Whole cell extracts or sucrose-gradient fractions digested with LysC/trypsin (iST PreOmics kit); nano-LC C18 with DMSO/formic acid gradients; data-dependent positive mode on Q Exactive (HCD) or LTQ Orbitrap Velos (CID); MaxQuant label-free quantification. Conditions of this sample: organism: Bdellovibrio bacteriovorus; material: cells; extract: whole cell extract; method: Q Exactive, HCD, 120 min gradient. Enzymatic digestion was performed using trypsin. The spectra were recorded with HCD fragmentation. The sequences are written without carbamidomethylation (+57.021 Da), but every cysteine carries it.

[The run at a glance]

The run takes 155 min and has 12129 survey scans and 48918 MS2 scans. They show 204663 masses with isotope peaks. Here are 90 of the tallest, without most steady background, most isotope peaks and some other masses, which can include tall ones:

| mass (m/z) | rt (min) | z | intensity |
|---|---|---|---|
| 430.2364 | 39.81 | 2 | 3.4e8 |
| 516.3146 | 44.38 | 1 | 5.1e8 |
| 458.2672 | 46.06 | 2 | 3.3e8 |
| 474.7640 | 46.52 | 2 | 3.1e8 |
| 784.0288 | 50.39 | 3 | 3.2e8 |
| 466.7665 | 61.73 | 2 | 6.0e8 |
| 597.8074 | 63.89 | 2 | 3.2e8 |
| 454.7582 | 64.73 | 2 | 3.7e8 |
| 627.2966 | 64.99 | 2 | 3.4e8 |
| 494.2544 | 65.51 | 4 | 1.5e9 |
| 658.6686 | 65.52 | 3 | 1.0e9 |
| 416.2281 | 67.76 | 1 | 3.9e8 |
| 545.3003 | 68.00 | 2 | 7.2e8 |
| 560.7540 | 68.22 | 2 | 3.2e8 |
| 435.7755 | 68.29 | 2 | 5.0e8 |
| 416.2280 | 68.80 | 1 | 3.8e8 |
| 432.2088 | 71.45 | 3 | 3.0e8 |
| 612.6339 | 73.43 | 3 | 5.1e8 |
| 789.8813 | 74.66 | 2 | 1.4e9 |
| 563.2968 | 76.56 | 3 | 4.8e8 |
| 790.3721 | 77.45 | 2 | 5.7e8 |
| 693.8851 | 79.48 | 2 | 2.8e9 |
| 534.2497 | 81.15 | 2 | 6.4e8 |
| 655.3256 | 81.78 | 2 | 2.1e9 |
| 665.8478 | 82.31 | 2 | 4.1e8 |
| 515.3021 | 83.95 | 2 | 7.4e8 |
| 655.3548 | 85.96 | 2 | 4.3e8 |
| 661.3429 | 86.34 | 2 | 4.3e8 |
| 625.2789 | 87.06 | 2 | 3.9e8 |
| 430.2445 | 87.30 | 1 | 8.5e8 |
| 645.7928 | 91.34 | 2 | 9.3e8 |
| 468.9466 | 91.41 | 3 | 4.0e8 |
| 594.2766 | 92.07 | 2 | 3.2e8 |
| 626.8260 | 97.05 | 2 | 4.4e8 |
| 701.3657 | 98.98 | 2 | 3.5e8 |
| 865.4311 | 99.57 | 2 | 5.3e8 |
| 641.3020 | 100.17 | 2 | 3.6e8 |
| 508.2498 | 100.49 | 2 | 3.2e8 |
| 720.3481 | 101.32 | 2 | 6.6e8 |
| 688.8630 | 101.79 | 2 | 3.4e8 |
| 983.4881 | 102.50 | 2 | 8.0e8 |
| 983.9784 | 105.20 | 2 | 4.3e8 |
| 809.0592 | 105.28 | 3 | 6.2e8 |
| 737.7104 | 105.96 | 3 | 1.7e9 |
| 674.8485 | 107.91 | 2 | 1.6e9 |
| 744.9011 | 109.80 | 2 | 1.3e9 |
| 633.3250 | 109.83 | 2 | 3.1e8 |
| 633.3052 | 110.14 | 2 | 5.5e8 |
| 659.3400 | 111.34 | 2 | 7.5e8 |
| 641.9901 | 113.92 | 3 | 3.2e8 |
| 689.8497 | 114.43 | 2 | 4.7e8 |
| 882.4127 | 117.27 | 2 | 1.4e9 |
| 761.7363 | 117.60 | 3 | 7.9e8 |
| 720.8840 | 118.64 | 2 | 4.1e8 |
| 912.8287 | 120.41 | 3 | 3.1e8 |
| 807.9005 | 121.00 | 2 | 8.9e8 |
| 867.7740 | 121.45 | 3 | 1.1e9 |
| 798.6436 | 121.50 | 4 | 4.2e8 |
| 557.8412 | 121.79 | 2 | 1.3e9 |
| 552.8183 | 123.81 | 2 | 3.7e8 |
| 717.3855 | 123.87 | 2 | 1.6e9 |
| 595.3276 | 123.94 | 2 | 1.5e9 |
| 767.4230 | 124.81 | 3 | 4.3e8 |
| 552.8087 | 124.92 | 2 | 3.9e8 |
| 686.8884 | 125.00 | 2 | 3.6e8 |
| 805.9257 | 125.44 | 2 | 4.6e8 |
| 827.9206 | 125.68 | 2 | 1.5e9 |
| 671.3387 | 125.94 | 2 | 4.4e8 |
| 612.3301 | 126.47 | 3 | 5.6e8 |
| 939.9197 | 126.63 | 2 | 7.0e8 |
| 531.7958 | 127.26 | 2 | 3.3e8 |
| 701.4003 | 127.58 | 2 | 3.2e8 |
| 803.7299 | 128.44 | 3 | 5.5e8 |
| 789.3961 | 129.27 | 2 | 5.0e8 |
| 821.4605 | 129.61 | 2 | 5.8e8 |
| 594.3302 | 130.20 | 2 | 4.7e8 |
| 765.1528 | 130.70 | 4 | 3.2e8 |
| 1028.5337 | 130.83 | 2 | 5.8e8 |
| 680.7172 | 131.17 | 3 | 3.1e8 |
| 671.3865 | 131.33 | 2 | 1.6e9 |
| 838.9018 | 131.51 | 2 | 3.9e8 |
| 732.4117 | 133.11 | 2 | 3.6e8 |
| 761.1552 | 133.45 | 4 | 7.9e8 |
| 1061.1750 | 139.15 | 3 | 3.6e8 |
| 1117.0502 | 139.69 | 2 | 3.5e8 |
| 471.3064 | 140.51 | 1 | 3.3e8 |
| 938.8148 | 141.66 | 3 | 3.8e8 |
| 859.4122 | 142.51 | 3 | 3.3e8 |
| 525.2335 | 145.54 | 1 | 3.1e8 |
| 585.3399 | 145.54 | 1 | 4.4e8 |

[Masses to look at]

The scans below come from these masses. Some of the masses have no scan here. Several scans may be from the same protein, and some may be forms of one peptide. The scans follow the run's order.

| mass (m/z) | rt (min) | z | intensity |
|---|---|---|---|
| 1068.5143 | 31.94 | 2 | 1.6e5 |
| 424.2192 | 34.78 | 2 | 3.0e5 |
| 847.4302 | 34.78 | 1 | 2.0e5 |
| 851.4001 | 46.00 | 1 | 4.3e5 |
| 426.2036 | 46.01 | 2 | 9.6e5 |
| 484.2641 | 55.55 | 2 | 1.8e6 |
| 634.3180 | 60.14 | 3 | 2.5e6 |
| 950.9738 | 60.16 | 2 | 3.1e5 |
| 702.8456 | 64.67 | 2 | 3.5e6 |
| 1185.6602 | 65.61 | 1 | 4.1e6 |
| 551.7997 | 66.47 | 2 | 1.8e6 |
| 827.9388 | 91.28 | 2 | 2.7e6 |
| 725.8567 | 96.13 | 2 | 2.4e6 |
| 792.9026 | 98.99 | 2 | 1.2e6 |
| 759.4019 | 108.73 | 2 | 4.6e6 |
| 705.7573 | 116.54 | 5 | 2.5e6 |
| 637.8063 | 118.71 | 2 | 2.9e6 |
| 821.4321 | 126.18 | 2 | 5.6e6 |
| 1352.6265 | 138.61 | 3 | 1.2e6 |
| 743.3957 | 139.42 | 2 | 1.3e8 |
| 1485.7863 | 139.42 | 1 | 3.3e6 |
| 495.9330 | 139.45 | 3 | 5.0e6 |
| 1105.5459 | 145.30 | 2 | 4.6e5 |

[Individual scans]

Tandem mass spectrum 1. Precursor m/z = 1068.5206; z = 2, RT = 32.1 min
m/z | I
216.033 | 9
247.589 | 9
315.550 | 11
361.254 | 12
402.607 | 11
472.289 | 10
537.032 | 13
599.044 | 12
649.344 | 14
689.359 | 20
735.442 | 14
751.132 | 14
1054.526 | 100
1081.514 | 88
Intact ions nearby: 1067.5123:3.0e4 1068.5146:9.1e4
Peptide candidates: no peptide assigned

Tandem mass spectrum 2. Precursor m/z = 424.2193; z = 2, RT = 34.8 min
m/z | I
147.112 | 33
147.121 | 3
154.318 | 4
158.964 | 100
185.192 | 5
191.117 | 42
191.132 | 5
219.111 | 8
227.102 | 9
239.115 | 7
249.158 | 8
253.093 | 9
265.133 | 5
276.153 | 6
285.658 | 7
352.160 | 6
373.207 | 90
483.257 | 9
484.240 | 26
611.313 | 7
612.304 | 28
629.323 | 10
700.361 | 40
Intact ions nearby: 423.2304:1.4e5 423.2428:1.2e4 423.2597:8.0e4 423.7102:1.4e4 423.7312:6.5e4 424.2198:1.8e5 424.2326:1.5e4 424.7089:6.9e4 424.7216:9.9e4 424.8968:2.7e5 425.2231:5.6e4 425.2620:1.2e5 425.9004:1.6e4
Peptide candidates:
* FAQQPEK (99%)
Source protein: UvrABC system protein B (uvrB, Q6MKS1)
Matched peaks: 147.112: y1+, 191.117: a2+, 219.111: b2+, 227.102: int PE, 276.153: y2+, 373.207: y3+, 483.257: y4-H2O+, 484.240: y4-NH3+, 611.313: y5-H2O+, 629.323: y5+, 700.361: y6+

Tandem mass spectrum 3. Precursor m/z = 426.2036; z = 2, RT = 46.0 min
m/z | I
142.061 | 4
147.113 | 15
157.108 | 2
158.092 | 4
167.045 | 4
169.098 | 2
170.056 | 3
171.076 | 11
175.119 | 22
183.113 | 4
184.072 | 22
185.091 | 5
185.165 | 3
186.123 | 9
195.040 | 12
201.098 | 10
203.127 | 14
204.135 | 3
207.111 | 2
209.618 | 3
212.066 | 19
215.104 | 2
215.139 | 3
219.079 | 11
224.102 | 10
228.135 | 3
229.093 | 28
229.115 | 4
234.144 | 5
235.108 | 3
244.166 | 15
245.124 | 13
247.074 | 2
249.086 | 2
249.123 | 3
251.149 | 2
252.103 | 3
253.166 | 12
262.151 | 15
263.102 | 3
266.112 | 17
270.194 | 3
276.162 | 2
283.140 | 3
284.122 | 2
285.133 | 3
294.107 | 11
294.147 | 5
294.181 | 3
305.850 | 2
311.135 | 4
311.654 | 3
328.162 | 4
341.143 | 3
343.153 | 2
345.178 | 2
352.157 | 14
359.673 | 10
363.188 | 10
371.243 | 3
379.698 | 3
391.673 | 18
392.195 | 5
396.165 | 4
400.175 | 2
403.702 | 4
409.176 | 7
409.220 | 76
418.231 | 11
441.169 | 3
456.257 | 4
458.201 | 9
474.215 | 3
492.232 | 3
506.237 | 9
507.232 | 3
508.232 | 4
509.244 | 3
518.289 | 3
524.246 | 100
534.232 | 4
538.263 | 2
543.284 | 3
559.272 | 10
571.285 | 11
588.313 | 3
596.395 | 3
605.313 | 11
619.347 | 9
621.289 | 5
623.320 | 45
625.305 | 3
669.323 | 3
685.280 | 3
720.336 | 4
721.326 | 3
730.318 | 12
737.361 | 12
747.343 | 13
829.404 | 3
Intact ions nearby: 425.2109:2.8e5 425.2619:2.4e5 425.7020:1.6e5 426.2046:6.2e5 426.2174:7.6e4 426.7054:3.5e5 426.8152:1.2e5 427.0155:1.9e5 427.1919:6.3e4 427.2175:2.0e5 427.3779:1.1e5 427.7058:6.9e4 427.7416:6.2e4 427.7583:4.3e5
Peptide candidates:
* NNVDFSR (99%)
Source protein: UvrABC system protein B (uvrB, Q6MKS1)
Matched peaks: 157.108: y1-H2O+, 158.092: y1-NH3+, 175.119: y1+, 201.098: a2+, 207.111: int FS-CO, 212.066: b2-NH3+, 215.104: int VD, 229.093: b2+, 235.108: int FS, 245.124: y2-NH3+, 262.151: y2+, 263.102: int DF, 311.135: b3-NH3+, 328.162: b3+, 392.195: y3-NH3+, 409.220: y3+, 506.237: y4-H2O+, 524.246: y4+, 623.320: y5+, 720.336: y6-NH3+, 737.361: y6+

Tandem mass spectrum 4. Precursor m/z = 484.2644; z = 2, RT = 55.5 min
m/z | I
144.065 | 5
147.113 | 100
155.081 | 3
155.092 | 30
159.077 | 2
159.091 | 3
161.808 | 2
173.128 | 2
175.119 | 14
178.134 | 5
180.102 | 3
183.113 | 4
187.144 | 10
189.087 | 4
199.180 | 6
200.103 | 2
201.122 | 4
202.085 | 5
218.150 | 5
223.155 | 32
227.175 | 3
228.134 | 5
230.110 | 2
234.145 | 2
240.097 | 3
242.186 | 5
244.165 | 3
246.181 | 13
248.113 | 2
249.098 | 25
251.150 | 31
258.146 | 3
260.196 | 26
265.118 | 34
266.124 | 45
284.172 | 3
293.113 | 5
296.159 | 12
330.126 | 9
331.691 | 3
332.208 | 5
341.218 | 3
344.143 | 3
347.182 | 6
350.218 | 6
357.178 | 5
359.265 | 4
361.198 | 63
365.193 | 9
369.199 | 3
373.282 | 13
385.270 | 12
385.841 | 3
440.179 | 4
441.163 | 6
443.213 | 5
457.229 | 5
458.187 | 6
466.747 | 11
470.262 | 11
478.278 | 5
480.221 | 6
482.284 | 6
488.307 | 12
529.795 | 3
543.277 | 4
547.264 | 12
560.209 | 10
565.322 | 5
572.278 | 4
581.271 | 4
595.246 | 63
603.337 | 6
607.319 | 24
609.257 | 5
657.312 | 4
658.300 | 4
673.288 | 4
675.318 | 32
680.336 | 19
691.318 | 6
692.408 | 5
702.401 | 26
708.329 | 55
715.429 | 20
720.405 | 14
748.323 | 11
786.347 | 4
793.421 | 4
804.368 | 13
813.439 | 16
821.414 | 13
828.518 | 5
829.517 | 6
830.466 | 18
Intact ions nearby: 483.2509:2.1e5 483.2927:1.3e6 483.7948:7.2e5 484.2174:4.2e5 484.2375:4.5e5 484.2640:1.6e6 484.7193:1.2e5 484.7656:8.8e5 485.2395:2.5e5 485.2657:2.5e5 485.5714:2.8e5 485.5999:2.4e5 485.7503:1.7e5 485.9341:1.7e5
Peptide candidates:
* HQVDDLLK (99%)
Source protein: UvrABC system protein B (uvrB, Q6MKS1)
Matched peaks: 147.113: y1+, 199.180: int LL-CO, 227.175: int LL, 228.134: int QV, 242.186: y2-H2O+, 248.113: b2-H2O+, 249.098: b2-NH3+, 260.196: y2+, 266.124: b2+, 344.143: int DDL, 347.182: b3-H2O+, 365.193: b3+, 373.282: y3+, 443.213: int VDDL, 457.229: int DDLL, 458.187: int QVDD, 480.221: b4+, 488.307: y4+, 595.246: b5+, 603.337: y5+, 680.336: a6+, 702.401: y6+, 708.329: b6+, 793.421: a7+, 813.439: y7-NH3+, 821.414: b7+, 830.466: y7+
Another precursor seems to contribute: HLVQELVK, 2+, precursor 483.29. Ions: 246.181: y2+, 251.150: b2+, 350.218: b3+, 359.265: y3+, 478.278: b4+, 607.319: b5+, 715.429: y6+, 720.405: b6+, 828.518: y7+

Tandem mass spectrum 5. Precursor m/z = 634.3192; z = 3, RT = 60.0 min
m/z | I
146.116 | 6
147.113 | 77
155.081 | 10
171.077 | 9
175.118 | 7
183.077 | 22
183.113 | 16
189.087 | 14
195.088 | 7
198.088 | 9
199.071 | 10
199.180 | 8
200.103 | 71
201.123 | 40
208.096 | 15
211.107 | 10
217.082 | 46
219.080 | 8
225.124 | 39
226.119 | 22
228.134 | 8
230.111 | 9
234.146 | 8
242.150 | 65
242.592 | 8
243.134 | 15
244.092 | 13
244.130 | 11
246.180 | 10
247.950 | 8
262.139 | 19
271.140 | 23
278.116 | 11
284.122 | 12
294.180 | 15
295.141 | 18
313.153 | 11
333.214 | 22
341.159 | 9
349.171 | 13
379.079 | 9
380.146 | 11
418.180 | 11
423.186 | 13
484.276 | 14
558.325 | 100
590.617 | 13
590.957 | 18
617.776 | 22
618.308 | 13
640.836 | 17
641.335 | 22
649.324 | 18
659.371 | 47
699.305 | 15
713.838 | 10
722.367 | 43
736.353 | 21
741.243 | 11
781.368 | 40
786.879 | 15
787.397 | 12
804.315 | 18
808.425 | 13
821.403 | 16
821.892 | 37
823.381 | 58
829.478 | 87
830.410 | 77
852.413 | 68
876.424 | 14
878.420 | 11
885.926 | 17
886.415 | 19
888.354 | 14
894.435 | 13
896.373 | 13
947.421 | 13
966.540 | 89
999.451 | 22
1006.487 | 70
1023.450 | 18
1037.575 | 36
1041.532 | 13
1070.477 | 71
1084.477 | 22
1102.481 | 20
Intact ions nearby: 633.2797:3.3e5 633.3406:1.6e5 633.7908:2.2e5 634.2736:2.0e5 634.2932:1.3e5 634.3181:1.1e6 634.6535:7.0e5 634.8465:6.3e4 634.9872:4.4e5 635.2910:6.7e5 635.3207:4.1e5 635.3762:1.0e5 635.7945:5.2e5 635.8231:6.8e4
Peptide candidates:
* IQSEYNEAHGITPQSVK (99%)
Source protein: UvrABC system protein B (uvrB, Q6MKS1)
Matched peaks: 147.113: y1+, 225.124: b2-NH3+, 242.150: b2+, 246.180: y2+, 295.141: int PQS-H2O, 313.153: int PQS, 333.214: y3+, 380.146: int SEY, 558.325: y5+, 640.836: y12++, 641.335: y12++ isotope, 659.371: y6+, 722.367: y13++, 786.879: y14++, 821.403: y15-H2O++, 821.892: y15-NH3++, 829.478: y8+, 830.410: y15++, 885.926: y16-NH3++, 894.435: y16++, 966.540: y9+, 1037.575: y10+
Another precursor seems to contribute: AQAM[Oxidation]AYDQIDK, 2+, precursor 635.29. Ions: 200.103: b2+, 262.139: y2+, 271.140: b3+, 618.308: y5+, 781.368: y6+, 852.413: y7+, 999.451: y8+, 1070.477: y9+

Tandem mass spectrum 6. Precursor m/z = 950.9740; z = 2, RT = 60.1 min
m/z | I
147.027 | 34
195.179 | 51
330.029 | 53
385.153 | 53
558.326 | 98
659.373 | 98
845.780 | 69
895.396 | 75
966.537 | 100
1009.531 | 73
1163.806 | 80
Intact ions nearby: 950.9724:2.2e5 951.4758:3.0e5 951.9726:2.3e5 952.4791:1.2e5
The same neutral mass as scan 5, at another charge and at about the same time. The peaks in common include that scan's y5+, y6+ and y9+.
Peptide candidates:
* IQSEYNEAHGITPQSVK (60%)
Source protein: UvrABC system protein B (uvrB, Q6MKS1), if the peptide is right
Matched peaks: 558.326: y5+, 659.373: y6+, 966.537: y9+

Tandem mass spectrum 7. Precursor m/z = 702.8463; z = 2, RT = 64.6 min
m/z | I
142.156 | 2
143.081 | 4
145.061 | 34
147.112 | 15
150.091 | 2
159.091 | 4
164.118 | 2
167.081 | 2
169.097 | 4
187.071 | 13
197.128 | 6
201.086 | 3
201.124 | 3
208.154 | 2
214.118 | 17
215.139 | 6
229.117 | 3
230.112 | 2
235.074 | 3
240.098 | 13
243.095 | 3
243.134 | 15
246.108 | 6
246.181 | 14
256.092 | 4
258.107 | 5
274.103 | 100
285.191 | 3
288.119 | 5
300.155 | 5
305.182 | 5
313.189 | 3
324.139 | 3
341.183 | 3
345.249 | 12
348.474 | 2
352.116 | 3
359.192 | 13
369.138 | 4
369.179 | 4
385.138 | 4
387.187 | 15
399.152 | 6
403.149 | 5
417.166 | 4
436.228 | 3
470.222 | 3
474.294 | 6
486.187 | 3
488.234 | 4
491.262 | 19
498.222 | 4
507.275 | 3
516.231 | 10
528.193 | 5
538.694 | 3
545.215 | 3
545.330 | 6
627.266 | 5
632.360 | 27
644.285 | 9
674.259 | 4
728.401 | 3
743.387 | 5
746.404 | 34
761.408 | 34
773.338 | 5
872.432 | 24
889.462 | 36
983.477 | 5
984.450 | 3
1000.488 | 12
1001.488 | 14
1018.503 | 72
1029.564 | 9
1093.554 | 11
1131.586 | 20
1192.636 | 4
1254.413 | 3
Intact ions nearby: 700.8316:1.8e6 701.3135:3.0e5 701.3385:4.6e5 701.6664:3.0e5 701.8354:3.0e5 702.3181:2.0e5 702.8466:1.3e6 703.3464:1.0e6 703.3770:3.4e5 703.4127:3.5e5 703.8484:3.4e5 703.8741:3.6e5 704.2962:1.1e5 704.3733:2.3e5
Peptide candidates:
* SGEIEQESAEVVK (99%)
Source protein: UvrABC system protein B (uvrB, Q6MKS1)
Matched peaks: 145.061: b2+, 147.112: y1+, 187.071: int GE, 201.086: int AE, 201.124: int EV-CO, 215.139: int EI-CO, 229.117: int EV, 230.112: int EQ-CO, 240.098: int EQ-H2O, 243.134: int EI, 246.108: a3+, 246.181: y2+, 256.092: b3-H2O+, 258.107: int EQ, 274.103: b3+, 288.119: int ESA, 300.155: int GEI, 345.249: y3+, 359.192: a4+, 369.179: b4-H2O+, 387.187: b4+, 436.228: y8-H2O++, 474.294: y4+, 488.234: a5+, 498.222: b5-H2O+, 516.231: b5+, 545.330: y5+, 627.266: b6-NH3+, 632.360: y6+, 644.285: b6+, 743.387: y7-H2O+, 761.408: y7+, 773.338: b7+, 872.432: y8-NH3+, 889.462: y8+, 1000.488: y9-H2O+, 1001.488: y9-NH3+, 1018.503: y9+, 1131.586: y10+
Another precursor seems to contribute: AAAVSM[Oxidation]IPTTTGAAK, 2+, precursor 703.37. Ions: 143.081: b2+, 214.118: b3+, 313.189: b4+, 746.404: y8+, 1093.554: y11+

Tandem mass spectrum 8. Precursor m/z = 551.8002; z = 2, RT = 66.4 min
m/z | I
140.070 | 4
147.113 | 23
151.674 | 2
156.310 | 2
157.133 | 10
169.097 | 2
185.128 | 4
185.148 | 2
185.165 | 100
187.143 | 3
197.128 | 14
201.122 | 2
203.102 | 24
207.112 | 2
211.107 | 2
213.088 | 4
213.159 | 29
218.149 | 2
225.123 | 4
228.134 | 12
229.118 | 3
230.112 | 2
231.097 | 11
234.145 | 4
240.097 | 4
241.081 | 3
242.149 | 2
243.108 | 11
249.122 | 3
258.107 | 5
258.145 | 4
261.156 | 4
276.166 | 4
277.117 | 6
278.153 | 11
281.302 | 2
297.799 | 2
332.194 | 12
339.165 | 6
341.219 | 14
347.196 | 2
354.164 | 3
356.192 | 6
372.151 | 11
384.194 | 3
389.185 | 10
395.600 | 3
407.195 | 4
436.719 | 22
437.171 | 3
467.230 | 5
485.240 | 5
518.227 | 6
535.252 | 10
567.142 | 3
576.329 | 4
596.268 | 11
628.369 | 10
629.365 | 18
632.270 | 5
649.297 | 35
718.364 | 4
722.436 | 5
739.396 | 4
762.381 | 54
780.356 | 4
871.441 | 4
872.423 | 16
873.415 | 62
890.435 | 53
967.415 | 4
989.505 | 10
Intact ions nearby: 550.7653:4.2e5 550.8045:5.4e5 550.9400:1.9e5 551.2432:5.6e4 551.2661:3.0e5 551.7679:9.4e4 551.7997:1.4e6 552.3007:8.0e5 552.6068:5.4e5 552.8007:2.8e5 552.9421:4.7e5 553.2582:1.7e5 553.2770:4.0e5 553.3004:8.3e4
Peptide candidates:
* LVQLNQEMK (99%)
Source protein: UvrABC system protein B (uvrB, Q6MKS1)
Matched peaks: 147.113: y1+, 185.165: a2+, 213.159: b2+, 228.134: int VQ, 230.112: int QE-CO, 240.097: int QE-H2O, 242.149: int QL, 243.108: int NQ, 258.107: int QE, 278.153: y2+, 341.219: b3+, 356.192: int QLN, 372.151: int NQE, 389.185: y3-H2O+, 407.195: y3+, 436.719: y7-H2O++, 518.227: y4-NH3+, 535.252: y4+, 632.270: y5-NH3+, 649.297: y5+, 762.381: y6+, 872.423: y7-H2O+, 873.415: y7-NH3+, 890.435: y7+, 989.505: y8+

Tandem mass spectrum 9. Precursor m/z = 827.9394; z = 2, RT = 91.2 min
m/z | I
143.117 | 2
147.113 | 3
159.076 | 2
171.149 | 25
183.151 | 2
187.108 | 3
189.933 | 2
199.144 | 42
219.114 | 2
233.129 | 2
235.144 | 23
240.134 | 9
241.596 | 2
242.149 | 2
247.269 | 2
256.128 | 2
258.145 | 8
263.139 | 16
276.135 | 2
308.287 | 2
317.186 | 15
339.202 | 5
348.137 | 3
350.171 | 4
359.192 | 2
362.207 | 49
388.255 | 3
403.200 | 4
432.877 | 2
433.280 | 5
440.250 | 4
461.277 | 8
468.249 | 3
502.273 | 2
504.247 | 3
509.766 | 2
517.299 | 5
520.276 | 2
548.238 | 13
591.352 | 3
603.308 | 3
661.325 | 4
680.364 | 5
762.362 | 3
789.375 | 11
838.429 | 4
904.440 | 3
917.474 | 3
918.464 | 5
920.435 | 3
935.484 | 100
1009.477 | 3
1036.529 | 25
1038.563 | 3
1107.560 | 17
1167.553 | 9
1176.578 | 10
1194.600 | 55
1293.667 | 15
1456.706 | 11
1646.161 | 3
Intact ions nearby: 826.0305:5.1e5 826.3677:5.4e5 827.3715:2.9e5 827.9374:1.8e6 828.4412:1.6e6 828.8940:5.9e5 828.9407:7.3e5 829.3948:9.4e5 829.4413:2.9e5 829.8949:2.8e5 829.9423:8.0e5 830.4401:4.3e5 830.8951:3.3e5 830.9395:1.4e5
Peptide candidates:
* VVYVSATPGTYELQK (99%)
Source protein: UvrABC system protein B (uvrB, Q6MKS1)
Matched peaks: 147.113: y1+, 159.076: int SA, 171.149: a2+, 187.108: int VS, 199.144: b2+, 235.144: int VY-CO, 242.149: int LQ, 256.128: int TPG, 258.145: y2-NH3+, 263.139: int VY, 350.171: int YVS, 359.192: int VSAT, 362.207: b3+, 388.255: y3+, 433.280: a4+, 461.277: b4+, 468.249: y8++, 509.766: y9-H2O++, 517.299: y4+, 548.238: int PGTYE, 680.364: y5+, 838.429: y7+, 917.474: y8-H2O+, 918.464: y8-NH3+, 935.484: y8+, 1036.529: y9+, 1107.560: y10+, 1176.578: y11-H2O+, 1194.600: y11+, 1293.667: y12+

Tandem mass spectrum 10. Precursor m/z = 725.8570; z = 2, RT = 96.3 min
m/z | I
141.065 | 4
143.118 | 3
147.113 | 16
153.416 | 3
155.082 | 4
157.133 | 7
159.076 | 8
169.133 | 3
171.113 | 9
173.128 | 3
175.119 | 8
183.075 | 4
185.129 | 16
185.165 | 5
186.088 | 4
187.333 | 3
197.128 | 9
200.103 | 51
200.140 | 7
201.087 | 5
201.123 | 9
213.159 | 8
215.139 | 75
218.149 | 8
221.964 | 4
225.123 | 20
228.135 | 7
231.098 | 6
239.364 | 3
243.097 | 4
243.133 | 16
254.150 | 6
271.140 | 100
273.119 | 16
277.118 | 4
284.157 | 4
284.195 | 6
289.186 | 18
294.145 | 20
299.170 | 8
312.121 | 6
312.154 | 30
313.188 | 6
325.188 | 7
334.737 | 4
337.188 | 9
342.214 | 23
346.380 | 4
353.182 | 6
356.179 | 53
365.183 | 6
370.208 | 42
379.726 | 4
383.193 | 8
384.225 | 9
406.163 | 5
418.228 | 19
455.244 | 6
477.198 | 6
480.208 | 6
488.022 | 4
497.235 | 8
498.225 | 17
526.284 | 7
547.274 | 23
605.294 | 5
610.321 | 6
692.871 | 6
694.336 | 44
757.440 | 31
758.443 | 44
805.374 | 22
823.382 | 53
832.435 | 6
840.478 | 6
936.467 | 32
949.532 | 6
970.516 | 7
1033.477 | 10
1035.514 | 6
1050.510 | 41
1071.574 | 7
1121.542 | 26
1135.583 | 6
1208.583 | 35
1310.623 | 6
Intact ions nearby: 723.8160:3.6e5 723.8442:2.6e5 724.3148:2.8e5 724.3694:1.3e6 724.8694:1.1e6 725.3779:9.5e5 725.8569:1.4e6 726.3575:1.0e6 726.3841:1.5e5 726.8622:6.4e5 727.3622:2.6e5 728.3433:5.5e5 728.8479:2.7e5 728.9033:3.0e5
Peptide candidates:
* ELSANLEFEEAAK (99%)
Source protein: UvrABC system protein B (uvrB, Q6MKS1)
Matched peaks: 141.065: int SA-H2O, 147.113: y1+, 159.076: int SA, 183.075: int EA-H2O, 186.088: int AN, 200.140: y2-H2O+, 201.087: int EA, 201.123: y2-NH3+, 215.139: a2+, 218.149: y2+, 225.123: b2-H2O+, 228.135: int NL, 243.133: b2+, 273.119: int SAN, 277.118: int EF, 289.186: y3+, 299.170: int ANL, 312.154: b3-H2O+, 383.193: b4-H2O+, 418.228: y4+, 477.198: int FEEA, 497.235: b5-H2O+, 547.274: y5+, 610.321: b6-H2O+, 694.336: y6+, 805.374: y7-H2O+, 823.382: y7+, 936.467: y8+, 1033.477: b9+, 1050.510: y9+, 1121.542: y10+, 1208.583: y11+

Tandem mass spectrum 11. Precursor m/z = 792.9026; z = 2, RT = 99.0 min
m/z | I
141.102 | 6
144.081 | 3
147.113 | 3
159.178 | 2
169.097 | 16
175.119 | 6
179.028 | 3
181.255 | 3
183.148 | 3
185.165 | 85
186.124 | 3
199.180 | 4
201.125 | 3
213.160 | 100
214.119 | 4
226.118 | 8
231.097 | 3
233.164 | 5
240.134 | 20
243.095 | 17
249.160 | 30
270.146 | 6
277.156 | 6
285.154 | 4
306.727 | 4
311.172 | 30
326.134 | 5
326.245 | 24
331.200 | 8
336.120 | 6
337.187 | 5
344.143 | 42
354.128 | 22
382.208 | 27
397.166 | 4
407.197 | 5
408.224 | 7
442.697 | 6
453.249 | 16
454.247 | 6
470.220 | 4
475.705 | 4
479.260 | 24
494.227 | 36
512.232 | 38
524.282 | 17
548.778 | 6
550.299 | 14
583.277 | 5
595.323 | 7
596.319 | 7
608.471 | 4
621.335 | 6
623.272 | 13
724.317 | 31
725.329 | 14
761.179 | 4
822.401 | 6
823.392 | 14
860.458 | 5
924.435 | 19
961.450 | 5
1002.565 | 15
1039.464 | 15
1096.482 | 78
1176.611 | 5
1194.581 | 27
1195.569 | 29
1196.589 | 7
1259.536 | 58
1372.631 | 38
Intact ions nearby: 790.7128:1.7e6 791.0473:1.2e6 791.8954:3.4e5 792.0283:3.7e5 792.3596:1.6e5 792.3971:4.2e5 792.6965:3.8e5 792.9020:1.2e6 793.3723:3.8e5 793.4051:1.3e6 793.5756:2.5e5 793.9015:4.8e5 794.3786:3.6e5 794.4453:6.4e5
Peptide candidates:
* VILYGDTVTESMEK (90%)
Source protein: UvrABC system protein B (uvrB, Q6MKS1)
Matched peaks: 147.113: y1+, 185.165: a2+, 201.125: int TV, 213.160: b2+, 231.097: int TE, 249.160: int LY-CO, 277.156: int LY, 326.245: b3+, 336.120: int YGD, 407.197: y3+, 494.227: y4+, 623.272: y5+, 724.317: y6+, 823.392: y7+, 924.435: y8+, 1039.464: y9+, 1096.482: y10+, 1259.536: y11+, 1372.631: y12+

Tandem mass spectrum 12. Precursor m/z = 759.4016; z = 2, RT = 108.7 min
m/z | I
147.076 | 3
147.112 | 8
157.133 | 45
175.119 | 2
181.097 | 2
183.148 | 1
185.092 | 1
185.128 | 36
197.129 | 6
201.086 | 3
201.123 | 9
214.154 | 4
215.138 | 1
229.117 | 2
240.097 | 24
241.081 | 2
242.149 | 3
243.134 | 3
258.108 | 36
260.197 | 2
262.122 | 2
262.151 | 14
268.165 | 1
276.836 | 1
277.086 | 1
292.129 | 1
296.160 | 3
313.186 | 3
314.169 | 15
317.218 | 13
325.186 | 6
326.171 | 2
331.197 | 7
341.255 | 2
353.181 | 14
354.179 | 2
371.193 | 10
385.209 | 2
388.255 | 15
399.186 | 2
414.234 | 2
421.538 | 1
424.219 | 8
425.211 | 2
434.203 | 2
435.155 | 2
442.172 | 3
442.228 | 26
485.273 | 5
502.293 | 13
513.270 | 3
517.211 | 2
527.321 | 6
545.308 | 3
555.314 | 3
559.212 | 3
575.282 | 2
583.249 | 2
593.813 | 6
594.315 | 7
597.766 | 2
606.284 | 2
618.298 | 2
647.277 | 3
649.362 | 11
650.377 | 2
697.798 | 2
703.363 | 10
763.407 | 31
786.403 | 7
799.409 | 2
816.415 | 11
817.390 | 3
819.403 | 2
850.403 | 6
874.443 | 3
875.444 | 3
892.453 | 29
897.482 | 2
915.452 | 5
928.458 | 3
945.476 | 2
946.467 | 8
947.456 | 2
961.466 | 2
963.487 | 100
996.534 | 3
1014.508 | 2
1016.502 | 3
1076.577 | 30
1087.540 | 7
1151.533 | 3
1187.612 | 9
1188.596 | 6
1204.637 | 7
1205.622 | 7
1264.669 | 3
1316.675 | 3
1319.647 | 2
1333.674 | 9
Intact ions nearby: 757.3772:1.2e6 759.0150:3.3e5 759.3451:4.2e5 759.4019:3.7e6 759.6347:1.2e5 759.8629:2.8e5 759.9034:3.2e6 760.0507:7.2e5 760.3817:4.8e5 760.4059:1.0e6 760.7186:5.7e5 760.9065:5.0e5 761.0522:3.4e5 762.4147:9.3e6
Peptide candidates:
* AIEQIAENFNAGLK (99%)
Source protein: UvrABC system protein B (uvrB, Q6MKS1)
Matched peaks: 147.112: y1+, 157.133: a2+, 185.128: b2+, 201.086: int AE, 214.154: int QI-CO, 215.138: int IE-CO, 240.097: int EQ-H2O, 242.149: int QI, 243.134: int IE, 258.108: int EQ, 260.197: y2+, 296.160: b3-H2O+, 313.186: int QIA, 314.169: b3+, 317.218: y3+, 353.181: int IEQ-H2O, 371.193: int IEQ, 388.255: y4+, 414.234: a4+, 424.219: b4-H2O+, 442.228: b4+, 485.273: y5-NH3+, 502.293: y5+, 527.321: a5+, 555.314: b5+, 593.813: y11-H2O++, 594.315: y11-H2O++ isotope, 649.362: y6+, 763.407: y7+, 874.443: y8-H2O+, 875.444: y8-H2O+ isotope, 892.453: y8+, 945.476: y9-H2O+, 946.467: y9-NH3+, 963.487: y9+, 1016.502: b9+, 1076.577: y10+, 1187.612: y11-NH3+, 1204.637: y11+, 1333.674: y12+

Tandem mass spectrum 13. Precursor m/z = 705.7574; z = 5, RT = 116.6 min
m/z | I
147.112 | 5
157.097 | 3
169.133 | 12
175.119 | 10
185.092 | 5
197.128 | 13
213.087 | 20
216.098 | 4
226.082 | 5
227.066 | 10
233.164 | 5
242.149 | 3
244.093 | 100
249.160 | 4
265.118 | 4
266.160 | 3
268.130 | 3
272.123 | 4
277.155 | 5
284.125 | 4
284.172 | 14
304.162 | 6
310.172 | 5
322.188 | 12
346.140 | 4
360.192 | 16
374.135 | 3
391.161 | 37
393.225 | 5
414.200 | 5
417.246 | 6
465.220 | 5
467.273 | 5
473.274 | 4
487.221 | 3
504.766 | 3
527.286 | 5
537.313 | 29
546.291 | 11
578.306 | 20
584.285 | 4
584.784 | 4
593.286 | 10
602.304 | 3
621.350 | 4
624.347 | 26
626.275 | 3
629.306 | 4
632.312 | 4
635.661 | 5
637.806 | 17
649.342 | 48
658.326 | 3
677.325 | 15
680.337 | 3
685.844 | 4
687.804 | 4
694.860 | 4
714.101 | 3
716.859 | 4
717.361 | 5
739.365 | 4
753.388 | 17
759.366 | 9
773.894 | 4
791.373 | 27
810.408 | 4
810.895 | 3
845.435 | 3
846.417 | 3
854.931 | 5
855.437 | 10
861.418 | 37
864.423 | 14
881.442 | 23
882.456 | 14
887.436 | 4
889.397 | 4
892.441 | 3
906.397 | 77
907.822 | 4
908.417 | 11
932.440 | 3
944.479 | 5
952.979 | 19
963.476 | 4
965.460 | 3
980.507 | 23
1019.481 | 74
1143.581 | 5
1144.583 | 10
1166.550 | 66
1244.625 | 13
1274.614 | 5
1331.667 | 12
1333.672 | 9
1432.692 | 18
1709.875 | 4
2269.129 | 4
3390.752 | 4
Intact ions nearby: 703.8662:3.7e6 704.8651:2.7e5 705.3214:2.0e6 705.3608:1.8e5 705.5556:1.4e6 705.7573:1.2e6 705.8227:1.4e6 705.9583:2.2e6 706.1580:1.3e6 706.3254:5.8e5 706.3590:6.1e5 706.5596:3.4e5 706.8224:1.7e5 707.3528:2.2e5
Peptide candidates: none found

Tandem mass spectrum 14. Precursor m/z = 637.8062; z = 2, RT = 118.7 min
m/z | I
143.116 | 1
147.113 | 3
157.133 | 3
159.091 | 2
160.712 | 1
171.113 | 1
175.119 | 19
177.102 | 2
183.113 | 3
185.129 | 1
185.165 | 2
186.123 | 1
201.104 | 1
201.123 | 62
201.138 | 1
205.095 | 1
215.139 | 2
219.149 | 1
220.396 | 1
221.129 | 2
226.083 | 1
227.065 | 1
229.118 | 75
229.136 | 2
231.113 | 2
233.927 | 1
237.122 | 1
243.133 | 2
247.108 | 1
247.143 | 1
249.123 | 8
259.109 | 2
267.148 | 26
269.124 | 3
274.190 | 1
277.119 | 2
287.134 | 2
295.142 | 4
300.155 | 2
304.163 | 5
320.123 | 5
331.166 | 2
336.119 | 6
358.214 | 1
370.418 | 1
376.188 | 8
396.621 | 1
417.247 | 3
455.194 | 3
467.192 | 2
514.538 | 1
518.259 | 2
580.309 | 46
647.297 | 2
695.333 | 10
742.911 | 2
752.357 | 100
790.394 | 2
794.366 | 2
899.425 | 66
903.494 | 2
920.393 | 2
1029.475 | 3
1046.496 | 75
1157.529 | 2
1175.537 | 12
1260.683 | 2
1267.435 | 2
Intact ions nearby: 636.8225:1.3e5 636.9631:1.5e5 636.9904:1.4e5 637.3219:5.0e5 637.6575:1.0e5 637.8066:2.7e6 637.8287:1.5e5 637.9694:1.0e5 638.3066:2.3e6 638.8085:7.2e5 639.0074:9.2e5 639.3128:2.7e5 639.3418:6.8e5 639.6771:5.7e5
Peptide candidates:
* VEFFGDYIER (99%)
Source protein: UvrABC system protein B (uvrB, Q6MKS1)
Matched peaks: 175.119: y1+, 177.102: int FG-CO, 201.123: a2+, 205.095: int FG, 215.139: int IE-CO, 229.118: b2+, 243.133: int IE, 249.123: int EF-CO, 259.109: int EF-H2O, 267.148: int FF-CO, 277.119: int EF, 287.134: y2-NH3+, 295.142: int FF, 304.163: y2+, 320.123: int FGD, 336.119: int GDY, 376.188: b3+, 417.247: y3+, 467.192: int FFGD, 580.309: y4+, 695.333: y5+, 752.357: y6+, 899.425: y7+, 1029.475: y8-NH3+, 1046.496: y8+, 1157.529: y9-H2O+, 1175.537: y9+

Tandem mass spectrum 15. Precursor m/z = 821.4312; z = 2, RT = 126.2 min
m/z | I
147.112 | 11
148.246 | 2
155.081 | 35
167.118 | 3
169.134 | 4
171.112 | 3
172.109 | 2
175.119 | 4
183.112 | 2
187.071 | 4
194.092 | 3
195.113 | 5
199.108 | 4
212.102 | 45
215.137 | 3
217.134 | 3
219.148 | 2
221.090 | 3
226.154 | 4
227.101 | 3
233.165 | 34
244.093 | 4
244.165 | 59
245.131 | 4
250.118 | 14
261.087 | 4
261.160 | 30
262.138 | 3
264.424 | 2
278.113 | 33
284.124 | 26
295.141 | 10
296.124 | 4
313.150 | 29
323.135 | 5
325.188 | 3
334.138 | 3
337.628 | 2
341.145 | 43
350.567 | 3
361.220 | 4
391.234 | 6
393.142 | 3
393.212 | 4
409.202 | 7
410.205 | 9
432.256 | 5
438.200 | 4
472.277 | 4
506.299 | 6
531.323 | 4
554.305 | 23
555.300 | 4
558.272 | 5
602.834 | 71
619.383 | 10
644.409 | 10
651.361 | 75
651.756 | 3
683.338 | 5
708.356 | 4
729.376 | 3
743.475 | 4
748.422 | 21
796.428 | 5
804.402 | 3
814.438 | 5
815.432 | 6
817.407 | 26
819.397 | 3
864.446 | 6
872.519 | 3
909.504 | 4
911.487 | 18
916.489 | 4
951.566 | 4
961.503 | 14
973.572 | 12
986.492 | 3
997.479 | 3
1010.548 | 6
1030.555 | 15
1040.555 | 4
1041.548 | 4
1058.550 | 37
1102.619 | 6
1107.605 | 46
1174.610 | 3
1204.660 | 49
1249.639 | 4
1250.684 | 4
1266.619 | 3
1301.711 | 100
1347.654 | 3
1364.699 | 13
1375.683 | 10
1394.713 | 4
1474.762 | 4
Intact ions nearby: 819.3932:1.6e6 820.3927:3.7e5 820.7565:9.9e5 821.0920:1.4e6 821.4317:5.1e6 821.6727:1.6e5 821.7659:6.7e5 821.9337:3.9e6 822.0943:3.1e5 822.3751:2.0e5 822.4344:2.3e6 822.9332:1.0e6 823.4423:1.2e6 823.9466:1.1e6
Peptide candidates:
* GPGEPPPTLLEYFPK (99%)
Source protein: UvrABC system protein B (uvrB, Q6MKS1)
Matched peaks: 147.112: y1+, 155.081: b2+, 167.118: int PP-CO, 171.112: int PT-CO, 187.071: int GE, 194.092: b3-H2O+, 195.113: int PP, 199.108: int PT, 212.102: b3+, 215.137: int TL, 226.154: y2-H2O+, 227.101: int EP, 244.165: y2+, 284.124: int PGE, 313.150: a4+, 323.135: b4-H2O+, 341.145: b4+, 391.234: y3+, 393.212: int PPPT, 410.205: a5+, 438.200: b5+, 506.299: int PPPTL, 602.834: y10++, 619.383: int PPPTLL, 651.361: y11++, 683.338: y5+, 796.428: y6+, 909.504: y7+, 1010.548: y8+, 1107.605: y9+, 1204.660: y10+, 1301.711: y11+
Another precursor seems to contribute: NYDFETEVLVASVR, 2+, precursor 821.41. Ions: 175.119: y1+, 278.113: b2+, 361.220: y3+, 393.142: b3+, 432.256: y4+, 531.323: y5+, 644.409: y6+, 743.475: y7+, 872.519: y8+, 973.572: y9+, 1364.699: y12+

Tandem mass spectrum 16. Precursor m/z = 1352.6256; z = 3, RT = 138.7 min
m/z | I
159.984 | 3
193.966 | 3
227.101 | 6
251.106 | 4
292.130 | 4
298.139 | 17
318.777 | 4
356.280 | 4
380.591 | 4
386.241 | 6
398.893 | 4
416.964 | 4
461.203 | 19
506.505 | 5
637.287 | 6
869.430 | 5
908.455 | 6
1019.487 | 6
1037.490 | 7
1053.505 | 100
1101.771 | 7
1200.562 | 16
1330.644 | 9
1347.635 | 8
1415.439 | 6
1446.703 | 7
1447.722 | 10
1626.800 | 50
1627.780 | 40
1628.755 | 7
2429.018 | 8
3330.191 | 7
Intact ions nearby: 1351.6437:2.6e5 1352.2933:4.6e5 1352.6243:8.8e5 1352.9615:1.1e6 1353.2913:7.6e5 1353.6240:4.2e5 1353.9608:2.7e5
Peptide candidates:
* ELFPHNAVEYFVSYYDYYQPEAYIPSTDTYIEK with an M+1 precursor (90%)
Source protein: UvrABC system protein B (uvrB, Q6MKS1)
Matched peaks: 227.101: int PE, 292.130: int YQ, 298.139: int PEA, 461.203: int PEAY, 869.430: y7+, 908.455: b8+, 1019.487: b9-H2O+, 1037.490: b9+, 1053.505: y9+, 1200.562: b10+, 1347.635: b11+, 1446.703: b12+, 1626.800: y14+

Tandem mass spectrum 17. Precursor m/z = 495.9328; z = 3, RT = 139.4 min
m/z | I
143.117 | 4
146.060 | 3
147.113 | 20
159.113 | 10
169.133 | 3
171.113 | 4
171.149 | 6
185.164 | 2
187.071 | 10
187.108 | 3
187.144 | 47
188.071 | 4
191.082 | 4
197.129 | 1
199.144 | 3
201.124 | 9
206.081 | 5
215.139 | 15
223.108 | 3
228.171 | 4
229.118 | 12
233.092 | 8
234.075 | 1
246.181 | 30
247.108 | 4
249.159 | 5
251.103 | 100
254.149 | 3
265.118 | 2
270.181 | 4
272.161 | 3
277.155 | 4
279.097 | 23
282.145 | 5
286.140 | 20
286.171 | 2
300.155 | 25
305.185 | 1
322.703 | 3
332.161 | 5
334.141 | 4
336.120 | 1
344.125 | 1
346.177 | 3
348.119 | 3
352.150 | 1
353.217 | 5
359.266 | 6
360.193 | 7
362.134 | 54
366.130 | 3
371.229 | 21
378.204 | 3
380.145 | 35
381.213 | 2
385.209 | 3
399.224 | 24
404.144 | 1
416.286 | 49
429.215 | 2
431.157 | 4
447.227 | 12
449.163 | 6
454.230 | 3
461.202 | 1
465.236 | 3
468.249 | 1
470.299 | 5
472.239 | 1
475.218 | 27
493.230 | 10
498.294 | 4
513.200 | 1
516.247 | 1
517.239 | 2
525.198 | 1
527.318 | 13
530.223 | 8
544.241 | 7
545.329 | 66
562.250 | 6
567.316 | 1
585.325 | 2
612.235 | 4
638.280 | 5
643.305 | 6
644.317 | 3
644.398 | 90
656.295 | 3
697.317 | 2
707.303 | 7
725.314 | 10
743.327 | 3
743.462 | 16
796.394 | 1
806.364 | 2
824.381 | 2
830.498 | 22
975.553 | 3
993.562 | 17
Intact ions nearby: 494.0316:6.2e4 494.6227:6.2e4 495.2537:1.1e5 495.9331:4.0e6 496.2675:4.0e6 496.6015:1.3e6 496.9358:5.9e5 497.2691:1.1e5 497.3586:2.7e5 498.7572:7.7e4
Peptide candidates:
* DYTIYSVVEGLVK (99%)
Source protein: Large ribosomal subunit protein bL21 (rplU, A0A1Z3N3V1)
Matched peaks: 143.117: int GL-CO, 147.113: y1+, 159.113: int SV-CO, 171.113: int GL, 171.149: int VV-CO, 187.071: int EG, 187.108: int SV, 187.144: int TI-CO, 197.129: int TI-H2O, 199.144: int VV, 201.124: int VE-CO, 215.139: int TI, 228.171: y2-H2O+, 229.118: int VE, 246.181: y2+, 247.108: int YT-H2O, 249.159: int IY-CO, 251.103: a2+, 265.118: int YT, 270.181: int GLV, 277.155: int IY, 279.097: b2+, 282.145: int EGL-H2O, 286.140: int VEG, 300.155: int EGL, 322.703: y6++, 352.150: a3+, 359.266: y3+, 360.193: int YTI-H2O, 362.134: b3-H2O+, 378.204: int YTI, 380.145: b3+, 385.209: int VVEG, 399.224: int VEGL, 416.286: y4+, 465.236: a4+, 475.218: b4-H2O+, 493.230: b4+, 527.318: y5-H2O+, 545.329: y5+, 638.280: b5-H2O+, 644.398: y6+, 656.295: b5+, 725.314: b6-H2O+, 743.327: b6+, 743.462: y7+, 824.381: b7-H2O+, 830.498: y8+, 975.553: y9-H2O+, 993.562: y9+

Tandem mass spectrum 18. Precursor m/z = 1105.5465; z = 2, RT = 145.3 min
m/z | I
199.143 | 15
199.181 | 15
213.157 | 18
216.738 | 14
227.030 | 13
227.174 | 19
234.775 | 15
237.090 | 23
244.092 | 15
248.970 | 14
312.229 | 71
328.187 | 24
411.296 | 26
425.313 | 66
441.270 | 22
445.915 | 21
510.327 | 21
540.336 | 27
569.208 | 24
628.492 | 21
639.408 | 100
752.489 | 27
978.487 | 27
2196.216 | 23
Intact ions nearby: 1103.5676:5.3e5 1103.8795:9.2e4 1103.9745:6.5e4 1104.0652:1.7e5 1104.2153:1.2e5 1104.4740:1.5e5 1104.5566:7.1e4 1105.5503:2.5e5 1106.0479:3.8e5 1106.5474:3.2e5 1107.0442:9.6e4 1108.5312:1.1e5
Peptide candidates: none found

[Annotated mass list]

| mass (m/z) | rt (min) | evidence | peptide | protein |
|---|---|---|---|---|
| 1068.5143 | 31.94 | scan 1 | not assigned | - |
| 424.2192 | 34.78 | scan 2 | FAQQPEK | uvrB |
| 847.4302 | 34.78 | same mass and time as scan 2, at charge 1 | FAQQPEK | uvrB |
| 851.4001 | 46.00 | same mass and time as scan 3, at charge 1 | NNVDFSR | uvrB |
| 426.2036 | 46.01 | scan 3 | NNVDFSR | uvrB |
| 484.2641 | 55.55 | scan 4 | HQVDDLLK | uvrB |
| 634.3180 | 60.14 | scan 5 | IQSEYNEAHGITPQSVK | uvrB |
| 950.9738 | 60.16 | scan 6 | IQSEYNEAHGITPQSVK (uncertain) | uvrB, if the peptide is right |
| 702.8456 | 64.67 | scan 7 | SGEIEQESAEVVK | uvrB |
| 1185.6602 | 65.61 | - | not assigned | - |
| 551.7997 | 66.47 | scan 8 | LVQLNQEMK | uvrB |
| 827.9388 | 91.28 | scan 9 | VVYVSATPGTYELQK | uvrB |
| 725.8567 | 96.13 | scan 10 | ELSANLEFEEAAK | uvrB |
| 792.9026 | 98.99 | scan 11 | VILYGDTVTESMEK | uvrB |
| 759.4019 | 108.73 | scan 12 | AIEQIAENFNAGLK | uvrB |
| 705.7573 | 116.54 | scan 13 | not assigned | - |
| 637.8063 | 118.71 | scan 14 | VEFFGDYIER | uvrB |
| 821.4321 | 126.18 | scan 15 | GPGEPPPTLLEYFPK | uvrB |
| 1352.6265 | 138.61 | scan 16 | ELFPHNAVEYFVSYYDYYQPEAYIPSTDTYIEK with an M+1 precursor | uvrB |
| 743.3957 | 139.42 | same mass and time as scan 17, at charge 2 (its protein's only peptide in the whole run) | DYTIYSVVEGLVK | rplU (rests on one peptide) |
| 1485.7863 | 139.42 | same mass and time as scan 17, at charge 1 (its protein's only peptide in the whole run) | DYTIYSVVEGLVK | rplU (rests on one peptide) |
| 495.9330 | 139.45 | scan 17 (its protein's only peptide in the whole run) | DYTIYSVVEGLVK | rplU (rests on one peptide) |
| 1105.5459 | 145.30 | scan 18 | not assigned | - |

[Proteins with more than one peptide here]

- Scans 2, 3, 4, 5, 7, 8, 9, 10, 11, 12, 14, 15 and 16: 13 peptides of UvrABC system protein B (uvrB, Q6MKS1). These scans cover residues 78-91, 137-169, 242-248, 272-281, 329-337, 375-389, 447-461, 488-495, 608-621, 632-648, 680-686, 700-712 and 729-741 of its 745 residues. Scan 6 may belong here too.